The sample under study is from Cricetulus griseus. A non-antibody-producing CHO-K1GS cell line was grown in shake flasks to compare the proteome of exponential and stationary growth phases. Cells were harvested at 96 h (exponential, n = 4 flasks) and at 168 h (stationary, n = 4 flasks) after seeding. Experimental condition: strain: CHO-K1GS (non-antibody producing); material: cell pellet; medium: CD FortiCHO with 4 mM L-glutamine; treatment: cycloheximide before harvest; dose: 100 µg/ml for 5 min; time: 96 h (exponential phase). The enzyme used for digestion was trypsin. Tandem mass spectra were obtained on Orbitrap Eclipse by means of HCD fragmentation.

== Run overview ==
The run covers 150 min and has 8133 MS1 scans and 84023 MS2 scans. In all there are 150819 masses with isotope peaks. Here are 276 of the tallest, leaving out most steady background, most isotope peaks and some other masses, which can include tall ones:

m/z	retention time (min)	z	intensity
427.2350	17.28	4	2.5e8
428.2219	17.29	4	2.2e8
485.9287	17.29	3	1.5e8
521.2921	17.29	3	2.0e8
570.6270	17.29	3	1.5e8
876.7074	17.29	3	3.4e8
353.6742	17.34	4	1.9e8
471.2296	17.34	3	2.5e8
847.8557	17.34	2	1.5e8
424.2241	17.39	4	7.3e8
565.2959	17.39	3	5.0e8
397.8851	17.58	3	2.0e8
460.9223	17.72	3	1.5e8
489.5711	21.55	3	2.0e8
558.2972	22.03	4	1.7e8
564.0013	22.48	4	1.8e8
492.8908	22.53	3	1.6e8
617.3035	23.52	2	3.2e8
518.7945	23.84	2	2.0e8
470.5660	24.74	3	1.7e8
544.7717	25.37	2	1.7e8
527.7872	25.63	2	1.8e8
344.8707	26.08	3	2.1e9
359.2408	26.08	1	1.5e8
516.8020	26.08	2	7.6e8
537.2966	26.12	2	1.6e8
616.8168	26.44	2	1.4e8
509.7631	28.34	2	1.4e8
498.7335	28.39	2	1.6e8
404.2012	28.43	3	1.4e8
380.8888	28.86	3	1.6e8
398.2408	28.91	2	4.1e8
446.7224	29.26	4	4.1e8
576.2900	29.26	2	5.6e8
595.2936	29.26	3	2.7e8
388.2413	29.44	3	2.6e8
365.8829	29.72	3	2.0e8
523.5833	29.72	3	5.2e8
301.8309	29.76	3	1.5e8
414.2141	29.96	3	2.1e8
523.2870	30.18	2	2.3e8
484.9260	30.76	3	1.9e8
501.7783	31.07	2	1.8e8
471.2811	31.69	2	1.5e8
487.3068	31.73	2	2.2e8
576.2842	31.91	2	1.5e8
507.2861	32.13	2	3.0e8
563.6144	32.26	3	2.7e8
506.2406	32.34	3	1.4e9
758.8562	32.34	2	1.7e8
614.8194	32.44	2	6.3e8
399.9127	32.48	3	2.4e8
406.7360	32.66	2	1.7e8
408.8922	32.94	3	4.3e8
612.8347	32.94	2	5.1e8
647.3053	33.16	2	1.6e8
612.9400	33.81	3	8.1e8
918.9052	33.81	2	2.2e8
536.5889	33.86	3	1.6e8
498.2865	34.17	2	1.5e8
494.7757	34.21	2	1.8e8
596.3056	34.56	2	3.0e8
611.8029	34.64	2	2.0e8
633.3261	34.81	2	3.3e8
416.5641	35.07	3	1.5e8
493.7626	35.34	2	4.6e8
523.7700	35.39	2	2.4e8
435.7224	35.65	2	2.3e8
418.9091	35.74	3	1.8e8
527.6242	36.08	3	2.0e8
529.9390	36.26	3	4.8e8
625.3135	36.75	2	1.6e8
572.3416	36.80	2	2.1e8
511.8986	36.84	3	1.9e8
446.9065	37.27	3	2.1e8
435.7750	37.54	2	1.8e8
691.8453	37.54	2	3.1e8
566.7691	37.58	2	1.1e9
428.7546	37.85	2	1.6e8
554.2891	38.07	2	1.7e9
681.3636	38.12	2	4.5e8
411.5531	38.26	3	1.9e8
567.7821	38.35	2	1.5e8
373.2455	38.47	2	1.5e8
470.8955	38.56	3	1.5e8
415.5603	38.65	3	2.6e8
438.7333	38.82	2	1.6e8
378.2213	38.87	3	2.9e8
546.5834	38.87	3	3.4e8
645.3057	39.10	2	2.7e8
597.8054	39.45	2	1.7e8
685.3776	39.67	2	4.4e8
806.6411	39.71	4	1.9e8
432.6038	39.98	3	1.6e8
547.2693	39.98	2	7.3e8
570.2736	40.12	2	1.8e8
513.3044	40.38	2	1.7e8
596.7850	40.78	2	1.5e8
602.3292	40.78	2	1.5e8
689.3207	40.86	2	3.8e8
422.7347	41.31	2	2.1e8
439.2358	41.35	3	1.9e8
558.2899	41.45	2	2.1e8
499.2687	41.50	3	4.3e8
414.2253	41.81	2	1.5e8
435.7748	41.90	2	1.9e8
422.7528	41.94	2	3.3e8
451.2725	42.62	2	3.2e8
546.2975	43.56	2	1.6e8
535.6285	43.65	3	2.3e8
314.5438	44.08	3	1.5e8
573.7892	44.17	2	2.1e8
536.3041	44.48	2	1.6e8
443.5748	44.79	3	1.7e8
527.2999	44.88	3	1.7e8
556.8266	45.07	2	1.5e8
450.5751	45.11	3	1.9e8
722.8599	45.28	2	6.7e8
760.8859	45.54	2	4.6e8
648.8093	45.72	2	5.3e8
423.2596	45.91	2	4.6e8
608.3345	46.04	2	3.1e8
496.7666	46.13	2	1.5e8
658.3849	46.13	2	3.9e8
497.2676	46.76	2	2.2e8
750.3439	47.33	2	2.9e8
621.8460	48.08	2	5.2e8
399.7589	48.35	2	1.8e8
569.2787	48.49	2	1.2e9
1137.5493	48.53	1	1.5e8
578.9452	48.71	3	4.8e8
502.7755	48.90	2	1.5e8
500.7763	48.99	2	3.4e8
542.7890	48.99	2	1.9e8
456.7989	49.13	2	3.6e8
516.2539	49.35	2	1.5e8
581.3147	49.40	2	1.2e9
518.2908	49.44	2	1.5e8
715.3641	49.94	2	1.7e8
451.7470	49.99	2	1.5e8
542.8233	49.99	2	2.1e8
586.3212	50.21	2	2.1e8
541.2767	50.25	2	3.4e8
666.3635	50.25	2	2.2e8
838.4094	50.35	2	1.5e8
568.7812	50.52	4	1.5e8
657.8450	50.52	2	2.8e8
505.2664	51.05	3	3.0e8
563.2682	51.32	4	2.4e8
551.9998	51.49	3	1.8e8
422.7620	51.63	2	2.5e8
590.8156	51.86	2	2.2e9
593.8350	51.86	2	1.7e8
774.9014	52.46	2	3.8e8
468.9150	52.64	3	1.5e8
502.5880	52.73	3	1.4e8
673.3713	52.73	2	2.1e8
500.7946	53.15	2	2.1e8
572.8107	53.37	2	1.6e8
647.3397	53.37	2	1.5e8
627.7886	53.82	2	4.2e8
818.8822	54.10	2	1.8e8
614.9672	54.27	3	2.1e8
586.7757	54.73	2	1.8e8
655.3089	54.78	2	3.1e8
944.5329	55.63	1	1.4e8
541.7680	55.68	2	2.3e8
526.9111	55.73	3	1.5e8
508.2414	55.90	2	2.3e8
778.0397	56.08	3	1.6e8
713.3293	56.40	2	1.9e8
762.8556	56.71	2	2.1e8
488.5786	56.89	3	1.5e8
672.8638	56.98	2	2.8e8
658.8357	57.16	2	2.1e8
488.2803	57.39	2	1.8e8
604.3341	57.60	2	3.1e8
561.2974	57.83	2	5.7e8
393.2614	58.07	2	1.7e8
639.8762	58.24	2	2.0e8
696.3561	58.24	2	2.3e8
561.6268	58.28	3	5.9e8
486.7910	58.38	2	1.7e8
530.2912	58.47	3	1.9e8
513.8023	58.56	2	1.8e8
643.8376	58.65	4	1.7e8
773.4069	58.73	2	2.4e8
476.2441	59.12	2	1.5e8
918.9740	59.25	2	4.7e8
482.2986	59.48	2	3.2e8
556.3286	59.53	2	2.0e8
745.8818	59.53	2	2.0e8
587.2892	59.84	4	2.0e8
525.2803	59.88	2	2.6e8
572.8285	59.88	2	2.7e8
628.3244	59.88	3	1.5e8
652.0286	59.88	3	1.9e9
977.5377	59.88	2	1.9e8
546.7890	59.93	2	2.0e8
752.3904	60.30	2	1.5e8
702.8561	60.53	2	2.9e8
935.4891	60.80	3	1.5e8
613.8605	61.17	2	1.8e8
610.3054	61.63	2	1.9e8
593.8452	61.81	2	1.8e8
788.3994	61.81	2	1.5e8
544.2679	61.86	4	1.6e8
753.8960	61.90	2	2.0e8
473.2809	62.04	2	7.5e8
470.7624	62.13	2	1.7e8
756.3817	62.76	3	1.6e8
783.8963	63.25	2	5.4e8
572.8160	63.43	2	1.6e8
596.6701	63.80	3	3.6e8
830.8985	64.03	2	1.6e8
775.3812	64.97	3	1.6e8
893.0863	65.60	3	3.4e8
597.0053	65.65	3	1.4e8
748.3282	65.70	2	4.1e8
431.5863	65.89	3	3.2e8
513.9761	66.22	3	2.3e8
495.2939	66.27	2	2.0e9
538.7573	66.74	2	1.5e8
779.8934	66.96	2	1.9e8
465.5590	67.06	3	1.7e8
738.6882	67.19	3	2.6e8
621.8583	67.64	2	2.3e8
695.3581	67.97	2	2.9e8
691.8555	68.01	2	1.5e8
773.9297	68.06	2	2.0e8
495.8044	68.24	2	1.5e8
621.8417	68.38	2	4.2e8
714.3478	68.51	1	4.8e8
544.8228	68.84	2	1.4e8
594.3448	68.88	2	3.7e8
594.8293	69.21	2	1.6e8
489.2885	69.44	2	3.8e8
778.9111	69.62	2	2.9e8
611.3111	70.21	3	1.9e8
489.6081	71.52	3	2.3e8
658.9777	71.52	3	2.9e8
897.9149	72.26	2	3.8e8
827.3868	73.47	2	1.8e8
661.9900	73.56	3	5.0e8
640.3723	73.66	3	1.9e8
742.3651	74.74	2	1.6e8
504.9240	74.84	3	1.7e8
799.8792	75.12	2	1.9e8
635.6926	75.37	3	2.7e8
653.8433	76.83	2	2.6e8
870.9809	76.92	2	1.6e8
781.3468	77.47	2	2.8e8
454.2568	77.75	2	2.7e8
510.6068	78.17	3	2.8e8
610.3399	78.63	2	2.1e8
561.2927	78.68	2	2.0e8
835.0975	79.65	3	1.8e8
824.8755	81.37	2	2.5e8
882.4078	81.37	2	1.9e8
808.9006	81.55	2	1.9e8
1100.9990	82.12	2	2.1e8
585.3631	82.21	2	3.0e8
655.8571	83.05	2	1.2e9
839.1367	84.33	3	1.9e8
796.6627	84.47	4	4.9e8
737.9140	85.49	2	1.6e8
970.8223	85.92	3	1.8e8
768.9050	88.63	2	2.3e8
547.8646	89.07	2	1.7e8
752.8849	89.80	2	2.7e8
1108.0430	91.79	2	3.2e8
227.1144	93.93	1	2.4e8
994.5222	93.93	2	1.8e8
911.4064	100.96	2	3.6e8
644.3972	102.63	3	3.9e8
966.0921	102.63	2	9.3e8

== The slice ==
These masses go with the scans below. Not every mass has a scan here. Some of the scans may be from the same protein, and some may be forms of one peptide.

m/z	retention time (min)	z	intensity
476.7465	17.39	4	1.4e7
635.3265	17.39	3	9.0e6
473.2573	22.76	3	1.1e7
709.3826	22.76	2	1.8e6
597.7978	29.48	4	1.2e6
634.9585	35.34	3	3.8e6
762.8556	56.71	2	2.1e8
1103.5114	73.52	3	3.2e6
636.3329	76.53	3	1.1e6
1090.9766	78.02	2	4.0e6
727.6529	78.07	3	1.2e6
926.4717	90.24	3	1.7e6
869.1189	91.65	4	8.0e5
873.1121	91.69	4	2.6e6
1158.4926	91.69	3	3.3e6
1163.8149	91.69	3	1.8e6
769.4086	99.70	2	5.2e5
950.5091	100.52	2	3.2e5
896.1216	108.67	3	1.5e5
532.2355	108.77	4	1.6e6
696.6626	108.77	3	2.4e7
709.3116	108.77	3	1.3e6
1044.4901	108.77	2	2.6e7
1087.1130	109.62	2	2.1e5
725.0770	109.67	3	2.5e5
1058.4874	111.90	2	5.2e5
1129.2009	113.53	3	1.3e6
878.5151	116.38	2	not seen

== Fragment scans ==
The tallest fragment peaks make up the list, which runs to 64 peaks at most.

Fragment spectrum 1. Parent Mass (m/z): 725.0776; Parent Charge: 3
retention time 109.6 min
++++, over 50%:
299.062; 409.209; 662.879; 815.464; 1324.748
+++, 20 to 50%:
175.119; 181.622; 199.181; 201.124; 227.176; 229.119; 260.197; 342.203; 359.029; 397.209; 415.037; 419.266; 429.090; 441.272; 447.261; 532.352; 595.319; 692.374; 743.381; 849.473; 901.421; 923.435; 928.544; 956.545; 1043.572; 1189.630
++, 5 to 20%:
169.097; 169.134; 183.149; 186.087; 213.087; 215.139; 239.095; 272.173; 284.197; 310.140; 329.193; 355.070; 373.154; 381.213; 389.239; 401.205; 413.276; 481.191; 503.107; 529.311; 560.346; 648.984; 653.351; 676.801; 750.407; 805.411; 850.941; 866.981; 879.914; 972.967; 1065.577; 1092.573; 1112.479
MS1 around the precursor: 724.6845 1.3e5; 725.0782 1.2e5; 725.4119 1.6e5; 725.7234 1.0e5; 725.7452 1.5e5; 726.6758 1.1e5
Matched peaks: 199.18 [a2], 227.18 [b2], 260.20 [y2], 310.14 [internal-PDP], 342.20 [b3], 389.24 [y3], 397.21 [internal-PALD], 409.21 [internal-VPDP], 413.28 [a4], 441.27 [b4], 653.35 [b6], 662.88 [y12(2+)], 750.41 [b7], 815.46 [y7], 849.47 [b8], 866.98 [y16(2+)], 928.54 [y8], 1043.57 [y9], 1324.75 [y12]
Potential peptides:
* LIDVPDPVPALDLGQQLEIK (99%)
Protein: Homeobox protein cut-like (A0A8C2MZI5)

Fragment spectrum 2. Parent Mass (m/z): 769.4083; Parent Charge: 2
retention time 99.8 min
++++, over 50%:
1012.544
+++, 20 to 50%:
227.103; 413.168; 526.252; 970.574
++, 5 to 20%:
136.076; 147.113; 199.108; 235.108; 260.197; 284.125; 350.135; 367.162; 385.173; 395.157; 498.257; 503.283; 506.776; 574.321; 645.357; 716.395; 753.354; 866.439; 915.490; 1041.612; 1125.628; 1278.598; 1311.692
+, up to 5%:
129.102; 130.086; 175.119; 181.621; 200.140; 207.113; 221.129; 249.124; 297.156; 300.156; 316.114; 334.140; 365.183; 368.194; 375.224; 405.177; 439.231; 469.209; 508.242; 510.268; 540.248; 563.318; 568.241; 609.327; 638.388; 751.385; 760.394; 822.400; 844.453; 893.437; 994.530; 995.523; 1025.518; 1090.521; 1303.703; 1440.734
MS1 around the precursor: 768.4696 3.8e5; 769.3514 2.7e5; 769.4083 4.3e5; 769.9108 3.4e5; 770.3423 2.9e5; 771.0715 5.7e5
Matched peaks: 129.10 [y1-H2O], 130.09 [y1-NH3], 136.08 [immonium Y], 147.11 [y1], 207.11 [a2], 235.11 [b2], 350.14 [b3], 540.25 [a5], 568.24 [b5], 970.57 [y8], 1041.61 [y9], 1303.70 [y11]
Potential peptides:
* YADFAPSLLQVWK (90%)
Protein: Regulator of nonsense transcripts 2 (Upf2, A0A8C2QL14)

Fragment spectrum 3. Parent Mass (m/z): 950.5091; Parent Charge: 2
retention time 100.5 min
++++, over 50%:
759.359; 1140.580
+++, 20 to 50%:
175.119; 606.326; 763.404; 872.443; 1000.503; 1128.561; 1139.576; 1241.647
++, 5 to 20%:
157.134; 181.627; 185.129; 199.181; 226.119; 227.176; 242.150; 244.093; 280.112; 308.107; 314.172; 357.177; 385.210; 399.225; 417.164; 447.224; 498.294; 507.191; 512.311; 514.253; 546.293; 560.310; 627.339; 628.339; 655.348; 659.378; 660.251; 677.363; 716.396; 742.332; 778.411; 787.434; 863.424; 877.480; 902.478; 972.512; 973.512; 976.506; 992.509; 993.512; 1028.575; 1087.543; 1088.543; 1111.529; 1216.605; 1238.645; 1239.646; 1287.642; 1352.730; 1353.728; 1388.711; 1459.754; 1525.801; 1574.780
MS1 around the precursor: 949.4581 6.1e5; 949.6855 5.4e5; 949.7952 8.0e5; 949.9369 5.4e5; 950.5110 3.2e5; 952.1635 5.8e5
Matched peaks: 175.12 [y1], 199.18 [a2], 227.18 [b2], 399.23 [internal-IVDA], 447.22 [internal-DAFL], 512.31 [b5], 659.38 [b6], 742.33 [y6-NH3], 759.36 [y6], 872.44 [y7], 1000.50 [y8], 1028.58 [b9], 1111.53 [y9-NH3], 1128.56 [y9], 1241.65 [y10], 1388.71 [y11], 1459.75 [y12], 1574.78 [y13]
Potential peptides:
* LIVDAFLQQLPNC[+57.0215]VNR (99%)
Protein: Regulator of nonsense transcripts 2 (Upf2, A0A8C2QL14)
Probably co-isolated: ALEALEPMYDPDTLAQDANAAQQELK, 3+, precursor 949.13. Ions: 185.13 [b2], 314.17 [b3], 385.21 [b4], 498.29 [b5], 627.34 [b6], 716.40 [y6], 787.43 [y7], 972.51 [y9], 1087.54 [y10]

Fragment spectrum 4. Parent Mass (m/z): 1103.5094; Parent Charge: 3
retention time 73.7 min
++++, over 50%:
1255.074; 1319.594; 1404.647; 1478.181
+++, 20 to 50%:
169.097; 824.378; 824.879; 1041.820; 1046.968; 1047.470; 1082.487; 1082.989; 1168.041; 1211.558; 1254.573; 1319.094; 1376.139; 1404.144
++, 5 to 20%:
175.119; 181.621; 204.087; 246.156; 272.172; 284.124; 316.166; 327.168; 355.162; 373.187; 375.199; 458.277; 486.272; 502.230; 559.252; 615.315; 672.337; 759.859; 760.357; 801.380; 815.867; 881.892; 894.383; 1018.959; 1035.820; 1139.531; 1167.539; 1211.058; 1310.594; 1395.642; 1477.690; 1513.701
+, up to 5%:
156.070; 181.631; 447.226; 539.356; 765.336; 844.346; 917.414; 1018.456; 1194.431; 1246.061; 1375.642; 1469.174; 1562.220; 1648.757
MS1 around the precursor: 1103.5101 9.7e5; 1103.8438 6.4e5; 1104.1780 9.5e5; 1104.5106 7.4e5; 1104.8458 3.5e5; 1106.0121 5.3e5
Matched peaks: 169.10 [internal-PA], 175.12 [y1], 246.16 [y2], 284.12 [b3], 316.17 [internal-PAF], 327.17 [a4], 355.16 [b4], 373.19 [internal-PAFG], 375.20 [y3], 447.23 [internal-FGLE], 486.27 [internal-PAFGL], 502.23 [b5], 559.25 [b6], 615.32 [internal-PAFGLE], 672.34 [b7], 759.86 [y13(2+)], 765.34 [y7], 801.38 [b8], 815.87 [y14-NH3(2+)], 824.38 [y14(2+)], 824.88 [y14(2+) M+1], 881.89 [y15(2+)], 894.38 [y8], 917.41 [y16(2+)], 1018.46 [y18(2+)], 1018.96 [y18(2+) M+1], 1046.97 [y19(2+)], 1047.47 [y19(2+) M+1], 1082.49 [y20(2+)], 1082.99 [y20(2+) M+1], 1167.54 [y22(2+)], 1168.04 [y22(2+) M+1], 1211.06 [y23(2+)], 1246.06 [y24-NH3(2+)], 1254.57 [y24(2+)], 1255.07 [y24(2+) M+1], 1319.09 [y25(2+)], 1375.64 [y26(2+)], 1395.64 [y27-NH3(2+)], 1404.14 [y27(2+)], 1469.17 [y28-NH3(2+)], 1477.69 [y28(2+)]
Potential peptides:
* ADPAFGLESSGIAGTTADEPERIEESSTDEAR (98%)
Protein: SWI/SNF complex subunit SMARCC2 isoform X14 (Smarcc2, A0A9J7F6I4)

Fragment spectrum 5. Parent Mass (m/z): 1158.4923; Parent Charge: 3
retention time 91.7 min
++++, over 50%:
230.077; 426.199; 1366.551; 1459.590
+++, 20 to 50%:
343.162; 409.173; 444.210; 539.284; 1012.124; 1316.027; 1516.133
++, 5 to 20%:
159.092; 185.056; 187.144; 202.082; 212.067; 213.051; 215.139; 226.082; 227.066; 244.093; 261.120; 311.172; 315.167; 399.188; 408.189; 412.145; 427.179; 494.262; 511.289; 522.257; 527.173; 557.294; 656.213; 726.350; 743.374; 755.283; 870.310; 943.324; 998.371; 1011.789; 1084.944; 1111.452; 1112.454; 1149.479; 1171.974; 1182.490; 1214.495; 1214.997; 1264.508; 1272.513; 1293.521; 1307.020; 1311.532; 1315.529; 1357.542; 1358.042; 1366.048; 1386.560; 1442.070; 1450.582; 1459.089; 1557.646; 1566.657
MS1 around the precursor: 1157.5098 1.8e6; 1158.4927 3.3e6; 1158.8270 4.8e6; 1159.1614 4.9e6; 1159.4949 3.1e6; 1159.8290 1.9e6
Matched peaks: 159.09 [immonium W], 187.14 [internal-LT-CO], 202.08 [a2], 212.07 [b2-H2O], 213.05 [b2-NH3], 215.14 [internal-LT], 230.08 [b2], 244.09 [y2-NH3], 261.12 [y2], 315.17 [a3], 343.16 [b3], 412.15 [y3], 426.20 [b4-H2O], 427.18 [b4-NH3], 444.21 [b4], 527.17 [y4], 539.28 [b5-H2O], 557.29 [b5], 656.21 [y5], 726.35 [b6-NH3], 743.37 [b6], 755.28 [y6], 870.31 [y7], 998.37 [y8], 1084.94 [y19(2+)], 1111.45 [y9], 1112.45 [y9 M+1], 1182.49 [y10], 1214.50 [y21(2+)], 1215.00 [y21(2+) M+1], 1293.52 [y11-H2O], 1307.02 [y23-NH3(2+)], 1311.53 [y11], 1315.53 [y23(2+)], 1316.03 [y23(2+) M+1], 1357.54 [y24-NH3(2+)], 1358.04 [y24-NH3(2+) M+1], 1366.05 [y24(2+)], 1450.58 [y25-NH3(2+)], 1459.09 [y25(2+)], 1557.65 [y27-NH3(2+)]
Potential peptides:
* DNLTLWTSDMQGDGEEQNKEALQDVEDENQ with a sodium ion in place of a proton (+21.982 Da) (unlocalised) (90%)
Protein: 14-3-3 protein epsilon (LOC100753603, A0A8C2LRM9)

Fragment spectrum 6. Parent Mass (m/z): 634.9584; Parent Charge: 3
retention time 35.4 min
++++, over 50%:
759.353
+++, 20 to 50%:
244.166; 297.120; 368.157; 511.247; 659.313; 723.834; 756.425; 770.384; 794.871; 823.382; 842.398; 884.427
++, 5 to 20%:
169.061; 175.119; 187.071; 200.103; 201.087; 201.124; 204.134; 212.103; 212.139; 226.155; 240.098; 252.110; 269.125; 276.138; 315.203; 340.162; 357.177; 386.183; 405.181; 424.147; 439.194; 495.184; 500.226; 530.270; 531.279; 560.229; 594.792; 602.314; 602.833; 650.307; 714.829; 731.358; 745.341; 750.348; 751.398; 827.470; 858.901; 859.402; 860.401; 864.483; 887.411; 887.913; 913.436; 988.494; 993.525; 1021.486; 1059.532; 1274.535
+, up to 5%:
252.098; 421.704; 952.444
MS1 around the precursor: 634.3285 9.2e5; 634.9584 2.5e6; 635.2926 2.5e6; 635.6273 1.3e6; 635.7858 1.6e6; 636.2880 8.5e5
Matched peaks: 169.06 [b2-H2O], 187.07 [b2], 200.10 [internal-AGA], 201.09 [internal-AE], 226.16 [y2-H2O], 240.10 [b3-H2O], 244.17 [y2], 297.12 [b4-H2O], 315.20 [y3], 357.18 [y7-H2O(2+)], 368.16 [b5-H2O], 439.19 [b6-H2O], 530.27 [y10(2+)], 531.28 [y5], 594.79 [y11(2+)], 602.31 [y6], 650.31 [y12-H2O(2+)], 659.31 [y12(2+)], 714.83 [y13-H2O(2+)], 723.83 [y13(2+)], 731.36 [y7], 750.35 [y14-H2O(2+)], 759.35 [y14(2+)], 794.87 [y15(2+)], 823.38 [y16(2+)], 842.40 [y8-H2O], 858.90 [y17(2+)], 859.40 [y17(2+) M+1], 860.40 [y8], 887.41 [y18(2+)], 887.91 [y18(2+) M+1], 988.49 [y9], 1059.53 [y10]
Potential peptides:
* EGAGAAEEEAKEEASEAPK (99%)
Protein: SWI/SNF complex subunit SMARCC2 isoform X14 (Smarcc2, A0A9J7F6I4)

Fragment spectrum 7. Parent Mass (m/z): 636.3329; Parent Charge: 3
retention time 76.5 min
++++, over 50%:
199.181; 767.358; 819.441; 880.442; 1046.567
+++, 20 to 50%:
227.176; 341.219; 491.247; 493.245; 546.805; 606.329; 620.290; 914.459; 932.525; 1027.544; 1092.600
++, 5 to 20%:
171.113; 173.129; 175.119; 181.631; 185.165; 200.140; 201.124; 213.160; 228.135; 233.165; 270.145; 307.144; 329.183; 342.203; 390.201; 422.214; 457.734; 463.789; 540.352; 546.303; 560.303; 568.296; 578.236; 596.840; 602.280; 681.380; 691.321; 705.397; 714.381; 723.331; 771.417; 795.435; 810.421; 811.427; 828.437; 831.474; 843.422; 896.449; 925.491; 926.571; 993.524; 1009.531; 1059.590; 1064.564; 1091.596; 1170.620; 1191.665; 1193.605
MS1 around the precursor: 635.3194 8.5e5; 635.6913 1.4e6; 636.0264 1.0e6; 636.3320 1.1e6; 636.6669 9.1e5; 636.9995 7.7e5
Matched peaks: 173.13 [internal-SL-CO], 199.18 [internal-LI-CO], 200.14 [internal-KA], 201.12 [internal-SL], 227.18 [internal-LI], 329.18 [b3], 390.20 [y3], 422.21 [b8(2+)], 457.73 [b9(2+)], 491.25 [y4], 602.28 [y5-H2O], 620.29 [y5], 714.38 [b7], 767.36 [y6], 843.42 [b8], 880.44 [y7], 896.45 [b9-H2O], 914.46 [b9], 993.52 [y8], 1009.53 [b10-H2O], 1027.54 [b10], 1064.56 [y9], 1193.61 [y10]
Potential peptides:
* EKAANSLEALIFETQDK (75%)

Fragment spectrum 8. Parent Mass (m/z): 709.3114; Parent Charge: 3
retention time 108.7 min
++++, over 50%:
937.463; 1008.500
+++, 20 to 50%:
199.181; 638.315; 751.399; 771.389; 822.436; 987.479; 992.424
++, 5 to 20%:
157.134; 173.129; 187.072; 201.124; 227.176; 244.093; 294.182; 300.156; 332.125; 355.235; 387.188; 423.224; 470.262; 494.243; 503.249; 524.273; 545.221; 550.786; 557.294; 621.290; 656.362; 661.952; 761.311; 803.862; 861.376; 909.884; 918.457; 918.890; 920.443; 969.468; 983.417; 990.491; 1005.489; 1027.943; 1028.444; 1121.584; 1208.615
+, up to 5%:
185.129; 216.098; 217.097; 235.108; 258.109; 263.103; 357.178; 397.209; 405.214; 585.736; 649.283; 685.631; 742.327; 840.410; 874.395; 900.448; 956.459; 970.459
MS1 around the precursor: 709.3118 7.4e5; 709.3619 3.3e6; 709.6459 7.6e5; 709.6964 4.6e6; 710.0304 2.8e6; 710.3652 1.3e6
Matched peaks: 397.21 [y3], 661.95 [y17(3+)], 685.63 [y18(3+)], 742.33 [y6], 803.86 [y14(2+)], 861.38 [y15(2+)], 909.88 [y16-H2O(2+)], 918.89 [y16(2+)], 956.46 [y8], 983.42 [y17-H2O(2+)], 992.42 [y17(2+)], 1027.94 [y18(2+)], 1028.44 [y18(2+) M+1]
Potential peptides:
* AAFDDAIAELDTLSEESYK + a calcium ion in place of two protons (+37.947 Da) (site open) (40%)
Protein: 14-3-3 protein epsilon (LOC100753603, A0A8C2LRM9), if the peptide is right

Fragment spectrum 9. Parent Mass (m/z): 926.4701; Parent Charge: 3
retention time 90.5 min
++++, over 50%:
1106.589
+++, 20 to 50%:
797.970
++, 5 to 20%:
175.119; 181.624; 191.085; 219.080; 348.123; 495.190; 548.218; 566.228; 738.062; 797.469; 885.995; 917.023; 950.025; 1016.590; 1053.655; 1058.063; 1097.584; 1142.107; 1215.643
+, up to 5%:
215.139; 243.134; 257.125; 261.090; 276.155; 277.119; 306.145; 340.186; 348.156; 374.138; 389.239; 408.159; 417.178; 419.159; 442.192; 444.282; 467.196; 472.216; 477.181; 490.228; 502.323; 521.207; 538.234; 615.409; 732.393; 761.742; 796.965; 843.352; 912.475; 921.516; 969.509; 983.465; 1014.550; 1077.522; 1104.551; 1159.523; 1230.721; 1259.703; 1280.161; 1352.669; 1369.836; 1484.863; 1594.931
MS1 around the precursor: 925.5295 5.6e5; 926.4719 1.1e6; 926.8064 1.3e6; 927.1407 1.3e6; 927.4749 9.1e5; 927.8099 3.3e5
Matched peaks: 191.09 [a2], 215.14 [internal-LE-CO], 219.08 [b2], 243.13 [internal-LE], 261.09 [internal-ME], 276.16 [y2], 277.12 [internal-EF], 340.19 [internal-PLE], 348.12 [b3], 348.16 [internal-EFA], 389.24 [y3], 408.16 [internal-MEF], 442.19 [internal-PSEGA], 467.20 [a4], 477.18 [b4-H2O], 495.19 [b4], 502.32 [y4], 538.23 [a5], 548.22 [b5-H2O], 566.23 [b5], 615.41 [y5], 886.00 [y16(2+)], 921.52 [y17(2+)], 950.03 [y18(2+)], 1014.55 [y19(2+)], 1053.66 [y9], 1058.06 [y20(2+)], 1097.58 [y21-H2O(2+)], 1106.59 [y21(2+)], 1142.11 [y22(2+)], 1215.64 [y23(2+)], 1280.16 [y24(2+)], 1369.84 [y12], 1484.86 [y13]
Potential peptides:
* SMEFAPSEGAGTQDSTKPLEVLLLEK (99%)
Protein: Homeobox protein cut-like (A0A8C2MZI5)

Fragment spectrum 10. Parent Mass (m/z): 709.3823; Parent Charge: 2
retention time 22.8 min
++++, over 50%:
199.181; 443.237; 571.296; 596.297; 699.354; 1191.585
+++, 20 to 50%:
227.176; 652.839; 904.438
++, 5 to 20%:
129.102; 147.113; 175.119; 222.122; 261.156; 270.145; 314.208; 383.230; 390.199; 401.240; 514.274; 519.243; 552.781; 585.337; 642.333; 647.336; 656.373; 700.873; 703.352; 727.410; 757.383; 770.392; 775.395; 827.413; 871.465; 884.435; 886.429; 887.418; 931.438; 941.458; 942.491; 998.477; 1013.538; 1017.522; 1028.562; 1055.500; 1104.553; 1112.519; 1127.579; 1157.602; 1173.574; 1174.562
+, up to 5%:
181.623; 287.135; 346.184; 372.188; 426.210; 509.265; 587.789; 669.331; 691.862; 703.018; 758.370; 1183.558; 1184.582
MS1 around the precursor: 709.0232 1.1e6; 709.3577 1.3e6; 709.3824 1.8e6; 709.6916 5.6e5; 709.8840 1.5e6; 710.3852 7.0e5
Matched peaks: 129.10 [y1-H2O], 147.11 [y1], 199.18 [a2], 227.18 [b2], 261.16 [y2], 314.21 [b3], 372.19 [y3-H2O], 383.23 [b4-H2O], 390.20 [y3], 401.24 [b4], 509.27 [y8(2+)], 519.24 [y4], 552.78 [y9(2+)], 587.79 [y10-NH3(2+)], 596.30 [y10(2+)], 647.34 [y5], 652.84 [y11(2+)], 700.87 [precursor-NH3(2+)], 757.38 [y6-H2O], 758.37 [y6-NH3], 775.40 [y6], 886.43 [y7-H2O], 887.42 [y7-NH3], 904.44 [y7], 1017.52 [y8], 1028.56 [b9], 1104.55 [y9], 1157.60 [b10], 1173.57 [y10-H2O], 1174.56 [y10-NH3], 1191.59 [y10]
Potential peptides:
* IISSIEQKEENK (99%)
Protein: 14-3-3 protein epsilon (LOC100753603, A0A8C2LRM9)
Probably co-isolated: GKGTVAAAASGAAGGGGGGAGAGAPGGGR, 3+, precursor 709.02. Ions: 175.12 [y1], 346.18 [y4], 443.24 [y5], 514.27 [y6], 571.30 [y7], 585.34 [b7], 642.33 [y8], 656.37 [b8], 699.35 [y9], 727.41 [b9], 770.39 [y10], 827.41 [y11], 871.47 [b11], 884.44 [y12], 941.46 [y13], 998.48 [y14], 1013.54 [b13], 1055.50 [y15], 1112.52 [y16], 1127.58 [b15], 1183.56 [y17]

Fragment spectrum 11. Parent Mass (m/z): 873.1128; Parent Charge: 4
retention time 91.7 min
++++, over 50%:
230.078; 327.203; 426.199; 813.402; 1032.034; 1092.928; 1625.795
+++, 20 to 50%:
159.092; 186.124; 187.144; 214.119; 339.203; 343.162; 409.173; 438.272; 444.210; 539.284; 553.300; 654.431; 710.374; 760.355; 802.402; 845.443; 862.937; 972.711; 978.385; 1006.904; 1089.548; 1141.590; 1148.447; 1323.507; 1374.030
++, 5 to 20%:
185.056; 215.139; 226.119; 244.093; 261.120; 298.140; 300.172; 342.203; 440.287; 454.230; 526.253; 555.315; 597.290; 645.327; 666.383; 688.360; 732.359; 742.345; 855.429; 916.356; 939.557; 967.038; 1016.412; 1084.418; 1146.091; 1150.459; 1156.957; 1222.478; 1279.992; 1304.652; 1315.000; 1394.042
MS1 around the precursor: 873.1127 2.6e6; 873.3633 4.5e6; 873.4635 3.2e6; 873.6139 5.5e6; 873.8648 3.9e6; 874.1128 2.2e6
Matched peaks: 159.09 [immonium W], 230.08 [b2], 244.09 [y2-NH3], 261.12 [y2], 343.16 [b3], 426.20 [b4-H2O], 444.21 [b4], 539.28 [b5-H2O], 978.39 [y16(2+)], 1006.90 [y17(2+)], 1084.42 [y19-NH3(2+)], 1092.93 [y19(2+)], 1148.45 [y20-NH3(2+)], 1156.96 [y20(2+)], 1222.48 [y21(2+)], 1279.99 [y22(2+)], 1315.00 [y23-NH3(2+)], 1323.51 [y23(2+)], 1374.03 [y24(2+)]
Potential peptides:
* DNLTLWTSDMQGDGEEQNKEALQDVEDENQ plus a calcium ion in place of two protons (+37.947 Da), site not determined (40%)
Protein: 14-3-3 protein epsilon (LOC100753603, A0A8C2LRM9), if the peptide is right

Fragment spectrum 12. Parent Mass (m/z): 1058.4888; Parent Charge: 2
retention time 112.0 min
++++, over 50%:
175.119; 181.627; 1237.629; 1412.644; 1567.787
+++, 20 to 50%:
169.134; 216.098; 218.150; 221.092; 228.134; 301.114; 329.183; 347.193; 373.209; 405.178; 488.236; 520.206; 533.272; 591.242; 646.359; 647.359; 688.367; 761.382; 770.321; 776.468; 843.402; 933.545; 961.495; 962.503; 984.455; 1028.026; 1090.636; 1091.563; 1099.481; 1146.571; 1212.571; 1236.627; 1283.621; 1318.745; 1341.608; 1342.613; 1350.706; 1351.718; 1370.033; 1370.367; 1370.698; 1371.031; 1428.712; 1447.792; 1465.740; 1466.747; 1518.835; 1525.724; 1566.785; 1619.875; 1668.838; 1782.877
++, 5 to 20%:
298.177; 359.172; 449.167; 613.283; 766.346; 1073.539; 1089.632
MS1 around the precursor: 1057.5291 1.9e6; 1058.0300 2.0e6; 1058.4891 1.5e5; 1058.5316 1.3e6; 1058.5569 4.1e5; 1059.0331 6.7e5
Matched peaks: 405.18 [b4], 520.21 [b5], 591.24 [b6], 770.32 [y6], 984.46 [y8], 1099.48 [y9], 1212.57 [y10], 1341.61 [y11], 1342.61 [y11 M+1], 1412.64 [y12], 1525.72 [y13]
Potential peptides:
* AAFDDAIAELDTLSEES[+27.9949]YK (45%)
* AAFDDAIAELDTLS[+27.9949]EESYK (45%)
Positional isomers that this scan does not fully resolve.
Protein: 14-3-3 protein epsilon (LOC100753603, A0A8C2LRM9)

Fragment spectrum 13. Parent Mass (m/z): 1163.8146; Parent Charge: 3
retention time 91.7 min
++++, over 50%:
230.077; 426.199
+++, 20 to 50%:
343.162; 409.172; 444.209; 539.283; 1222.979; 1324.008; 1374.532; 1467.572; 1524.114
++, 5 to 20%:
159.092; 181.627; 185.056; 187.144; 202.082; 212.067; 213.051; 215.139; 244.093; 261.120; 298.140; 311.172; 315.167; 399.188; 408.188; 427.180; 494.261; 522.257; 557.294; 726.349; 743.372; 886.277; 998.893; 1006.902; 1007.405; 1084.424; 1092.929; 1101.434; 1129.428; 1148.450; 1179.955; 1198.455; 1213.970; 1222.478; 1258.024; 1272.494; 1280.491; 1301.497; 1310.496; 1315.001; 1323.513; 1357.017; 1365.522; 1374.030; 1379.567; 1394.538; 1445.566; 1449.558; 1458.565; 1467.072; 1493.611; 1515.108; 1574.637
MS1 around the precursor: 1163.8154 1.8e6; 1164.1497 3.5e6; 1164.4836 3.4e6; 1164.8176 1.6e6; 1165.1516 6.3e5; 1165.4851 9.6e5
Matched peaks: 159.09 [immonium W], 187.14 [internal-LT-CO], 202.08 [a2], 212.07 [b2-H2O], 213.05 [b2-NH3], 215.14 [internal-LT], 230.08 [b2], 244.09 [y2-NH3], 261.12 [y2], 315.17 [a3], 343.16 [b3], 426.20 [b4-H2O], 427.18 [b4-NH3], 444.21 [b4], 539.28 [b5-H2O], 557.29 [b5], 726.35 [b6-NH3], 743.37 [b6], 886.28 [y7], 1006.90 [y17(2+)], 1007.41 [y17(2+) M+1], 1084.42 [y19-NH3(2+)], 1092.93 [y19(2+)], 1148.45 [y20-NH3(2+)], 1198.46 [y10], 1213.97 [y21-NH3(2+)], 1222.48 [y21(2+)], 1222.98 [y21(2+) M+1], 1315.00 [y23-NH3(2+)], 1323.51 [y23(2+)], 1365.52 [y24-NH3(2+)], 1374.03 [y24(2+)], 1458.57 [y25-NH3(2+)], 1467.07 [y25(2+)], 1515.11 [y26-NH3(2+)]
Potential peptides:
* DNLTLWTSDMQGDGEEQNKEALQDVEDENQ with a calcium ion in place of two protons (+37.947 Da) (unlocalised) (40%)
Protein: 14-3-3 protein epsilon (LOC100753603, A0A8C2LRM9), if the peptide is right

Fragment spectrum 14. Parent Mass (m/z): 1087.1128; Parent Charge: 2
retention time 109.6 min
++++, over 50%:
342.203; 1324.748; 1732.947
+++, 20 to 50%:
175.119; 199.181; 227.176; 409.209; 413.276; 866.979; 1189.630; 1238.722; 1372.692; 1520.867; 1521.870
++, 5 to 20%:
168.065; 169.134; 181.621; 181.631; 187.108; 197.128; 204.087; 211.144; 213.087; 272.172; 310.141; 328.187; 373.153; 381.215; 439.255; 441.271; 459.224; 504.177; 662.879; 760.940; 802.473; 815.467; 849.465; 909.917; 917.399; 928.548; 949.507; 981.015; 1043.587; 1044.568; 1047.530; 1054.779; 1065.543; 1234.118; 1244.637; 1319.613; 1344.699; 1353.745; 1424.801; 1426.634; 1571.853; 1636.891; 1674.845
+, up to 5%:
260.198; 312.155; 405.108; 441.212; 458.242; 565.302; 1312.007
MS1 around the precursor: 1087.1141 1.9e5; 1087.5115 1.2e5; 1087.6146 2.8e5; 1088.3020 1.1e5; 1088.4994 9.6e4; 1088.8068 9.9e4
The same neutral mass as scan 1, at another charge and at about the same time. Shared peaks include that scan's b4, b8, y2, y7, y8, y12, y12(2+) and y16(2+).
Matched peaks: 169.13 [internal-VP-CO], 197.13 [internal-VP], 199.18 [a2], 213.09 [internal-PD], 227.18 [b2], 260.20 [y2], 310.14 [internal-PDP], 312.16 [internal-DVP], 328.19 [internal-IDV], 342.20 [b3], 409.21 [internal-VPDP], 413.28 [a4], 441.27 [b4], 662.88 [y12(2+)], 760.94 [y14(2+)], 815.47 [y7], 849.47 [b8], 866.98 [y16(2+)], 928.55 [y8], 1324.75 [y12], 1520.87 [y14], 1521.87 [y14 M+1], 1732.95 [y16]
Potential peptides:
* LIDVPDPVPALDLGQQLEIK (90%)
Protein: Homeobox protein cut-like (A0A8C2MZI5)
Probably co-isolated: VC[+57.0215]EDVFADPLNSAVQLAGLR, 2+, precursor 1087.55. Ions: 175.12 [y1], 504.18 [b4], 1238.72 [y12], 1353.75 [y13], 1571.85 [y15]

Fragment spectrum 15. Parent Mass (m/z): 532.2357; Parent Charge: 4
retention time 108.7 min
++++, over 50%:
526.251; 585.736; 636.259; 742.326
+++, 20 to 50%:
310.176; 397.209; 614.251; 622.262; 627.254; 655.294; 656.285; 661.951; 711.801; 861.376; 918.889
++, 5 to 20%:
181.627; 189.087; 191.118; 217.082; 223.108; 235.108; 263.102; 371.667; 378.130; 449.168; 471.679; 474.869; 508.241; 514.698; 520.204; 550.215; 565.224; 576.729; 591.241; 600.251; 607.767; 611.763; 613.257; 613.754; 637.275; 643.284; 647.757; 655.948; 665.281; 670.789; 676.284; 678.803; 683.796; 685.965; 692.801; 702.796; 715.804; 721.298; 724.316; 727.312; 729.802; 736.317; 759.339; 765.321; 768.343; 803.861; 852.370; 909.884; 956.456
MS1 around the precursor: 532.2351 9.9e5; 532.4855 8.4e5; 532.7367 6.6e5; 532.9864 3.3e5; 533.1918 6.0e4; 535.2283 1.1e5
Matched peaks: 189.09 [internal-DT-CO], 217.08 [internal-DT], 235.11 [internal-FD-CO], 263.10 [internal-FD], 310.18 [y2], 371.67 [y6(2+)], 378.13 [internal-FDD], 397.21 [y3], 449.17 [internal-AFDD], 508.24 [y4-H2O], 520.20 [b5], 526.25 [y4], 591.24 [b6], 655.29 [y5], 676.28 [y11(2+)], 702.80 [y12-H2O(2+)], 711.80 [y12(2+)], 724.32 [y6-H2O], 742.33 [y6], 759.34 [y13-H2O(2+)], 768.34 [y13(2+)], 803.86 [y14(2+)], 852.37 [y15-H2O(2+)], 861.38 [y15(2+)], 909.88 [y16-H2O(2+)], 918.89 [y16(2+)], 956.46 [y8]
Potential peptides:
* AAFDDAIAELDTLSEESYK with a calcium ion in place of two protons (+37.947 Da); the site is not settled (90%)
Protein: 14-3-3 protein epsilon (LOC100753603, A0A8C2LRM9)

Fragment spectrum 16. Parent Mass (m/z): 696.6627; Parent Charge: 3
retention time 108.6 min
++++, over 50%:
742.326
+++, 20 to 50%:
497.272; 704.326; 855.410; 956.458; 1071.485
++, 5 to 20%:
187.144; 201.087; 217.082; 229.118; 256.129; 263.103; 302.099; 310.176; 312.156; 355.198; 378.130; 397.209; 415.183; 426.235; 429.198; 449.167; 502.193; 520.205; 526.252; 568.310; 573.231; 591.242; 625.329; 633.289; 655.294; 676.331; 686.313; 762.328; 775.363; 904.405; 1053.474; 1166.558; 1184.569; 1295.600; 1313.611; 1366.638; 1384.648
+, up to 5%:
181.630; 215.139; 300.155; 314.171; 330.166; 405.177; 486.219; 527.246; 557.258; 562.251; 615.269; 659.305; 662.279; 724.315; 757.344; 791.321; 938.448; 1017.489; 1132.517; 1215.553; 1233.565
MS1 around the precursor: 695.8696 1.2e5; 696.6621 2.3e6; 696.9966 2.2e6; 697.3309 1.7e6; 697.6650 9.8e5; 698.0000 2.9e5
Against scan 15, the neutral mass is about 37.95 Da lighter. Shared peaks include scan 15's b5, b6, y2, y3, y4, y5, y6 and y8.
Matched peaks: 187.14 [internal-TL-CO], 201.09 [internal-AE], 215.14 [internal-TL], 217.08 [internal-DT], 229.12 [internal-LD], 263.10 [internal-FD], 300.16 [internal-DAI], 302.10 [internal-DDA], 310.18 [y2], 312.16 [internal-LDT-H2O], 314.17 [internal-IAE], 330.17 [internal-LDT], 378.13 [internal-FDD], 397.21 [y3], 405.18 [b4], 415.18 [internal-DDAI], 429.20 [internal-AELD], 449.17 [internal-AFDD], 502.19 [b5-H2O], 520.21 [b5], 526.25 [y4], 527.25 [y9-H2O(2+)], 573.23 [b6-H2O], 591.24 [b6], 655.29 [y5], 676.33 [a7], 686.31 [b7-H2O], 704.33 [b7], 724.32 [y6-H2O], 742.33 [y6], 775.36 [b8], 855.41 [y7], 904.41 [b9], 938.45 [y8-H2O], 956.46 [y8], 1017.49 [b10], 1053.47 [y9-H2O], 1071.49 [y9], 1132.52 [b11], 1166.56 [y10-H2O], 1184.57 [y10], 1215.55 [b12-H2O], 1233.57 [b12], 1295.60 [y11-H2O], 1313.61 [y11], 1366.64 [y12-H2O], 1384.65 [y12]
Potential peptides:
* AAFDDAIAELDTLSEESYK (99%)
Protein: 14-3-3 protein epsilon (LOC100753603, A0A8C2LRM9)

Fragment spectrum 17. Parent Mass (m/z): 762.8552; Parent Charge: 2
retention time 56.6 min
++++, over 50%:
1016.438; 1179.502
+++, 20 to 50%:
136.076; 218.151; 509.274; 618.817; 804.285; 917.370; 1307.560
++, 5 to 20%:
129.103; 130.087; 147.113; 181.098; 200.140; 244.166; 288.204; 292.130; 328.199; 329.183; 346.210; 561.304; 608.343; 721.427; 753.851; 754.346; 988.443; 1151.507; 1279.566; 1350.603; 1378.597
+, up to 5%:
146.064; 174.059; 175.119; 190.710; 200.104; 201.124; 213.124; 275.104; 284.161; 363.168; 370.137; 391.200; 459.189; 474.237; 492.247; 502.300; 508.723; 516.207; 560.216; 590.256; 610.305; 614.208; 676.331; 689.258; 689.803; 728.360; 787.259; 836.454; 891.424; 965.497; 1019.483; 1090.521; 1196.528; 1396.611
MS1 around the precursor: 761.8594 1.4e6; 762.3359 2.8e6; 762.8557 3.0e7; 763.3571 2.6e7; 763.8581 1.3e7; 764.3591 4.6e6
Matched peaks: 129.10 [y1-H2O], 130.09 [y1-NH3], 136.08 [immonium Y], 146.06 [a1], 147.11 [y1], 174.06 [b1], 200.10 [internal-QA], 200.14 [y2-H2O], 201.12 [y2-NH3], 218.15 [y2], 292.13 [internal-YQ], 328.20 [y3-H2O], 329.18 [y3-NH3], 346.21 [y3], 363.17 [internal-YQA], 391.20 [internal-VYQ], 459.19 [b7(2+)], 492.25 [y4-NH3], 508.72 [b8(2+)], 509.27 [y4], 516.21 [internal-DDRE], 560.22 [b4], 561.30 [y9(2+)], 590.26 [b9(2+)], 608.34 [y5], 610.31 [y10-NH3(2+)], 618.82 [y10(2+)], 676.33 [y11(2+)], 689.26 [b5], 689.80 [b11(2+)], 721.43 [y6], 753.85 [precursor-H2O(2+)], 754.35 [precursor-NH3(2+)], 787.26 [b6-NH3], 804.29 [b6], 836.45 [y7], 917.37 [b7], 965.50 [y8], 988.44 [a8], 1016.44 [b8], 1151.51 [a9], 1179.50 [b9], 1279.57 [a10], 1307.56 [b10], 1350.60 [a11], 1378.60 [b11]
Potential peptides:
* [+42.0106]-MDDREDLVYQAK (99%)
Protein: 14-3-3 protein epsilon (LOC100753603, A0A8C2LRM9)

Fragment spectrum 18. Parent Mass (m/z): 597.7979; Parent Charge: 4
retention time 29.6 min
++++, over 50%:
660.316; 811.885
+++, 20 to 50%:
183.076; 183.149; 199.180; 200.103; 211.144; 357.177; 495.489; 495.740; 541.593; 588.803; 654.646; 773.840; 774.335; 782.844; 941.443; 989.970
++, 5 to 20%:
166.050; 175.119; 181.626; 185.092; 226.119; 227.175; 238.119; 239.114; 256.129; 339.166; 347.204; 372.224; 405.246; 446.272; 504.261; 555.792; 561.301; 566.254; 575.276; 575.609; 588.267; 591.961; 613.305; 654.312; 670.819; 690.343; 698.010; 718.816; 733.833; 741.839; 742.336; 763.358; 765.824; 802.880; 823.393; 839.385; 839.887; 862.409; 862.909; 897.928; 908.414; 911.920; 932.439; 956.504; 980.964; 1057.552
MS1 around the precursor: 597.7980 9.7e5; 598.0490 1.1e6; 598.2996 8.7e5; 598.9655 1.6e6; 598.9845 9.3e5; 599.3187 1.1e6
Matched peaks: 175.12 [y1], 183.08 [b2-NH3], 183.15 [internal-PL-CO], 185.09 [internal-PS], 200.10 [b2], 211.14 [internal-PL], 226.12 [internal-QP], 238.12 [internal-PSA-H2O], 256.13 [internal-PSA], 357.18 [internal-PSAT], 405.25 [y7(2+)], 541.59 [y15(3+)], 555.79 [y10(2+)], 575.28 [y16(3+)], 575.61 [y16(3+) M+1], 613.31 [y11(2+)], 660.32 [y19(3+)], 670.82 [y12(2+)], 698.01 [y20(3+)], 763.36 [y14(2+)], 802.88 [y15-H2O(2+)], 811.89 [y15(2+)], 862.41 [y16(2+)], 862.91 [y16(2+) M+1], 897.93 [y17(2+)], 941.44 [y18(2+)], 989.97 [y19(2+)]
Potential peptides:
* AQPLPSATPGQDDGEDAGRPRPR (99%)
Protein: Homeobox protein cut-like (A0A8C2MZI5)
Probably co-isolated: HTLDELNPQK, 2+, precursor 597.81. Ions: 239.11 [b2], 372.22 [y3], 823.39 [b7], 956.50 [y8], 1057.55 [y9]

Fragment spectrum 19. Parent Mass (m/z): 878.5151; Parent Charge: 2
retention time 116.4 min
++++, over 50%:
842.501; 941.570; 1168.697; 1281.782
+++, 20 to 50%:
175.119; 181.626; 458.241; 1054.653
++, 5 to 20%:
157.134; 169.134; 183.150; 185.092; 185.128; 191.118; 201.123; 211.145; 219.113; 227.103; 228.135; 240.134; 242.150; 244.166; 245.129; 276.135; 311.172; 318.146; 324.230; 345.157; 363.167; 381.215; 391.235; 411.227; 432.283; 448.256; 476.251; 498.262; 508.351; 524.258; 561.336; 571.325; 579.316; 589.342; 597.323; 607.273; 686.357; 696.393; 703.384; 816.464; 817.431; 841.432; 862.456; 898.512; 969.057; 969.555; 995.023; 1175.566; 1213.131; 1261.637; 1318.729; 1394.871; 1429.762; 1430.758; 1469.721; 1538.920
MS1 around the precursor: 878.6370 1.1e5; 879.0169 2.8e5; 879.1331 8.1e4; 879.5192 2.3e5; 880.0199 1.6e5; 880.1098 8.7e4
Matched peaks: no ion series assigned
Potential peptides: none found
Part of the spectrum fits: AFGSILNLVPLAESVVK, 2+, precursor 879.02. Ions: 219.11 [b2], 276.14 [b3], 363.17 [b4], 432.28 [y4], 476.25 [b5], 816.46 [b8], 842.50 [y8], 941.57 [y9], 1054.65 [y10], 1168.70 [y11], 1281.78 [y12], 1538.92 [y15]

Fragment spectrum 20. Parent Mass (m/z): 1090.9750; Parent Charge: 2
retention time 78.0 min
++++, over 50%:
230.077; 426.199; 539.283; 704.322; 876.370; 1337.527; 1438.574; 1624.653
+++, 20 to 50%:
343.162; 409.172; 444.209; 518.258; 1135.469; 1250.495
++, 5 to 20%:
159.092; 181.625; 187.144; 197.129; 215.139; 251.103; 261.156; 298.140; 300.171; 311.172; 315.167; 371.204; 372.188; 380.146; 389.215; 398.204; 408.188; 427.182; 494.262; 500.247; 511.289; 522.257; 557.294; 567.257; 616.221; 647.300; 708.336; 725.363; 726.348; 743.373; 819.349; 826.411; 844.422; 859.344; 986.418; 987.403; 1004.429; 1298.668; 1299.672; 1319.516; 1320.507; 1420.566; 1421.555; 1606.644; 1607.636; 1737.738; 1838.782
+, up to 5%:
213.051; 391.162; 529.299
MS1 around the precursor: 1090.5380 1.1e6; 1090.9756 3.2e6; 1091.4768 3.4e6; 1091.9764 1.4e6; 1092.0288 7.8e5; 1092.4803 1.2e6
Against scan 5, the neutral mass is about 1292.52 Da lighter. Recurring here: scan 5's b2, b3, b4, b5 and b6.
Matched peaks: 159.09 [immonium W], 187.14 [internal-LT-CO], 197.13 [internal-LT-H2O], 213.05 [b2-NH3], 215.14 [internal-LT], 230.08 [b2], 261.16 [y2], 300.17 [internal-LW], 315.17 [a3], 343.16 [b3], 371.20 [y3-H2O], 372.19 [y3-NH3], 389.22 [y3], 426.20 [b4-H2O], 427.18 [b4-NH3], 444.21 [b4], 500.25 [y4-H2O], 518.26 [y4], 529.30 [a5], 539.28 [b5-H2O], 557.29 [b5], 647.30 [y5], 704.32 [y6], 725.36 [b6-H2O], 726.35 [b6-NH3], 743.37 [b6], 819.35 [y7], 826.41 [b7-H2O], 844.42 [b7], 859.34 [y8-NH3], 876.37 [y8], 986.42 [y9-H2O], 987.40 [y9-NH3], 1004.43 [y9], 1135.47 [y10], 1250.50 [y11], 1319.52 [y12-H2O], 1320.51 [y12-NH3], 1337.53 [y12], 1420.57 [y13-H2O], 1421.56 [y13-NH3], 1438.57 [y13], 1606.64 [y14-H2O], 1607.64 [y14-NH3], 1624.65 [y14], 1737.74 [y15], 1838.78 [y16]
Potential peptides:
* DNLTLWTSDMQGDGEEQNK (99%)
Protein: 14-3-3 protein epsilon (LOC100753603, A0A8C2LRM9)

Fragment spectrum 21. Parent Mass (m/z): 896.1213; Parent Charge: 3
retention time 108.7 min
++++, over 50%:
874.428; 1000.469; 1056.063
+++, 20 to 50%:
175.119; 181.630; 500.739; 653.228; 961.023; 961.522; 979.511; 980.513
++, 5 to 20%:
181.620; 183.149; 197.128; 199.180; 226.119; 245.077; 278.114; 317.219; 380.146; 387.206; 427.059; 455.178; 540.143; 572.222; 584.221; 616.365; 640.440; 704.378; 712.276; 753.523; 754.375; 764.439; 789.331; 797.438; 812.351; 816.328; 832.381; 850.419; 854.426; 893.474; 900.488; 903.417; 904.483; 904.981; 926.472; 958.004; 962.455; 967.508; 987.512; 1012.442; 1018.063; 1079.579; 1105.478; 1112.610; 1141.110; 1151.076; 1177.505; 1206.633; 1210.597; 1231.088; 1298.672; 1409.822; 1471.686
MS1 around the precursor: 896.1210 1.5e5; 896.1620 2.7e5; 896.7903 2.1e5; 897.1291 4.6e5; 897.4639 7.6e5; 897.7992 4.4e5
Matched peaks: 199.18 [a2], 387.21 [b3], 653.23 [b5], 797.44 [y15(2+)], 850.42 [b14(2+)], 874.43 [y9], 904.48 [y17(2+)], 904.98 [y17(2+) M+1], 961.02 [y18(2+)], 961.52 [y18(2+) M+1], 987.51 [y10]
Potential peptides:
* LIC[+57.0215]C[+47.9847]DILDVLDKHLIPAANTGESK (40%)
Protein: 14-3-3 protein epsilon (LOC100753603, A0A8C2LRM9), if the peptide is right

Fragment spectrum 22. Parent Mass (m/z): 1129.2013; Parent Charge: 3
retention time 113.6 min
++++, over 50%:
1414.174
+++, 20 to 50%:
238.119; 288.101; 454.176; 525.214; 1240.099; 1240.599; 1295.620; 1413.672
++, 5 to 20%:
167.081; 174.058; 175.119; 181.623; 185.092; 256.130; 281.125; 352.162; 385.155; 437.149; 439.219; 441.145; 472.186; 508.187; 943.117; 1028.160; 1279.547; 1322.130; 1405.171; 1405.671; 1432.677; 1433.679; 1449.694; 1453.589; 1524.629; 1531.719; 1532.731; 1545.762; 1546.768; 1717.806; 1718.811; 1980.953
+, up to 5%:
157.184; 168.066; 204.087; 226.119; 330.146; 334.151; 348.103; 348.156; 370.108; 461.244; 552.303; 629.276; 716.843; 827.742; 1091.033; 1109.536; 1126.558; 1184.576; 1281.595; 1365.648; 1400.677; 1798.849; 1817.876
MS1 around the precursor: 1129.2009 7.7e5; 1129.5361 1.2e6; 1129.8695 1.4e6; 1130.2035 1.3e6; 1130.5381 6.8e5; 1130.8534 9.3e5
Matched peaks: no ion series assigned
Potential peptides: unknown

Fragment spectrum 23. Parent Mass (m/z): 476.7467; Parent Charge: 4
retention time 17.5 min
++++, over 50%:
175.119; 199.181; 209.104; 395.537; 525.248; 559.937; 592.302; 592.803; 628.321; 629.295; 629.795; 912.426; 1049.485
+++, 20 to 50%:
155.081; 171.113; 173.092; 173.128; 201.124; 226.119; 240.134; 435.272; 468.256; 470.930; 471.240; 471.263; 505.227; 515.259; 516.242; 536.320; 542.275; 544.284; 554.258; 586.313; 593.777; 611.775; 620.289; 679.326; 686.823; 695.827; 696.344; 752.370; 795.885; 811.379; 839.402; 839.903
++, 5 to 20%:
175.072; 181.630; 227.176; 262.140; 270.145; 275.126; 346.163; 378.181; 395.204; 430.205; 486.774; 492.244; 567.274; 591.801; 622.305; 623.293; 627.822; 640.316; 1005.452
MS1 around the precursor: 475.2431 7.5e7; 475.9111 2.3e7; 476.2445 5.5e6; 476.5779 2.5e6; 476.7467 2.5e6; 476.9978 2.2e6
Against scan 10, this peptide measures about 486.21 Da heavier. Recurring here: scan 10's b2. Shifted by that mass, divided by the ion's charge: scan 10's y4 to 1005.45 (y9 here), y8(2+) to 752.37 (y13(2+) here), y9(2+) to 795.89 (y14(2+) here), y10(2+) to 839.40 (y15(2+) here).
Matched peaks: 199.18 [a2], 227.18 [b2], 262.14 [y2], 505.23 [y5], 559.94 [y15(3+)], 567.27 [y10(2+)], 622.31 [y11-H2O(2+)], 686.82 [y12-H2O(2+)], 695.83 [y12(2+)], 752.37 [y13(2+)], 795.89 [y14(2+)], 839.40 [y15(2+)], 839.90 [y15(2+) M+1], 1005.45 [y9]
Potential peptides:
* IISSIEQKEENKGGEDK (99%)
Protein: 14-3-3 protein epsilon (LOC100753603, A0A8C2LRM9)

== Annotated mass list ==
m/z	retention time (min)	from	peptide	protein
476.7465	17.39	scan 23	IISSIEQKEENKGGEDK	14-3-3 protein epsilon (A0A8C2LRM9)
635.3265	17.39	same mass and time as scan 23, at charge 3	IISSIEQKEENKGGEDK	14-3-3 protein epsilon (A0A8C2LRM9)
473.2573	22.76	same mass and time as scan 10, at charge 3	IISSIEQKEENK	14-3-3 protein epsilon (A0A8C2LRM9)
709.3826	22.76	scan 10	IISSIEQKEENK	14-3-3 protein epsilon (A0A8C2LRM9)
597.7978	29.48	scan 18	AQPLPSATPGQDDGEDAGRPRPR	Homeobox protein cut-like (A0A8C2MZI5)
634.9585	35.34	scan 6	EGAGAAEEEAKEEASEAPK	Smarcc2
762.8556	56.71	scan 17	[+42.0106]-MDDREDLVYQAK	14-3-3 protein epsilon (A0A8C2LRM9)
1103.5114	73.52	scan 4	ADPAFGLESSGIAGTTADEPERIEESSTDEAR	Smarcc2
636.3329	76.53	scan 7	EKAANSLEALIFETQDK (uncertain)	-
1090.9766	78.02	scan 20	DNLTLWTSDMQGDGEEQNK	14-3-3 protein epsilon (A0A8C2LRM9)
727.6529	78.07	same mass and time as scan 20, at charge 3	DNLTLWTSDMQGDGEEQNK	14-3-3 protein epsilon (A0A8C2LRM9)
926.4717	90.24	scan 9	SMEFAPSEGAGTQDSTKPLEVLLLEK	Homeobox protein cut-like (A0A8C2MZI5)
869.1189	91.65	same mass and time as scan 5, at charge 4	DNLTLWTSDMQGDGEEQNKEALQDVEDENQ, carrying a sodium ion in place of a proton (+21.982 Da) at an undetermined site	14-3-3 protein epsilon (A0A8C2LRM9)
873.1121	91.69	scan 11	DNLTLWTSDMQGDGEEQNKEALQDVEDENQ and a calcium ion in place of two protons (+37.947 Da), position not fixed by the fragments (only a guess)	14-3-3 protein epsilon (A0A8C2LRM9), if the peptide is right
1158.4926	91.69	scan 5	DNLTLWTSDMQGDGEEQNKEALQDVEDENQ plus a sodium ion in place of a proton (+21.982 Da), site not determined	14-3-3 protein epsilon (A0A8C2LRM9)
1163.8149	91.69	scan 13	DNLTLWTSDMQGDGEEQNKEALQDVEDENQ with a calcium ion in place of two protons (+37.947 Da); the site is not settled (only a guess)	14-3-3 protein epsilon (A0A8C2LRM9), if the peptide is right
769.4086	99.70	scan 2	YADFAPSLLQVWK	Upf2
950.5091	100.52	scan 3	LIVDAFLQQLPNC[+57.0215]VNR	Upf2
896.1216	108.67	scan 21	LIC[+57.0215]C[+47.9847]DILDVLDKHLIPAANTGESK (only a guess)	14-3-3 protein epsilon (A0A8C2LRM9), if the peptide is right
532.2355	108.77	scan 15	AAFDDAIAELDTLSEESYK plus a calcium ion in place of two protons (+37.947 Da), site not determined	14-3-3 protein epsilon (A0A8C2LRM9)
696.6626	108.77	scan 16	AAFDDAIAELDTLSEESYK	14-3-3 protein epsilon (A0A8C2LRM9)
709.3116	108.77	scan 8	AAFDDAIAELDTLSEESYK with a calcium ion in place of two protons (+37.947 Da) (unlocalised) (only a guess)	14-3-3 protein epsilon (A0A8C2LRM9), if the peptide is right
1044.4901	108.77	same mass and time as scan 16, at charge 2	AAFDDAIAELDTLSEESYK	14-3-3 protein epsilon (A0A8C2LRM9)
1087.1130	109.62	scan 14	LIDVPDPVPALDLGQQLEIK	Homeobox protein cut-like (A0A8C2MZI5)
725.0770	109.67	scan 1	LIDVPDPVPALDLGQQLEIK	Homeobox protein cut-like (A0A8C2MZI5)
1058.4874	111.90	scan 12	AAFDDAIAELDTLSEES[+27.9949]YK (site uncertain)	14-3-3 protein epsilon (A0A8C2LRM9)
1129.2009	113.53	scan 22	unlabelled	-
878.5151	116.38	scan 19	unlabelled	-

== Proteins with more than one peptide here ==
- Scans 1, 9, 14 and 18: 3 peptides of Homeobox protein cut-like (A0A8C2MZI5). These scans cover residues 96-115, 372-397 and 1368-1390 of its 1500 residues.
- Scans 2 and 3: 2 peptides of Regulator of nonsense transcripts 2 (Upf2, A0A8C2QL14). These scans cover residues 232-244 and 564-579 of its 1269 residues.
- Scans 4 and 6: 2 peptides of SWI/SNF complex subunit SMARCC2 isoform X14 (Smarcc2, A0A9J7F6I4). These scans cover residues 765-796 and 815-833 of its 1245 residues.
- Scans 5, 10, 12, 15, 16, 17, 20 and 23: 6 peptides of 14-3-3 protein epsilon (LOC100753603, A0A8C2LRM9). These scans cover residues 1-12, 62-78, 197-215 and 226-255 of its 255 residues. Scans 8, 11, 13 and 21 may belong here too.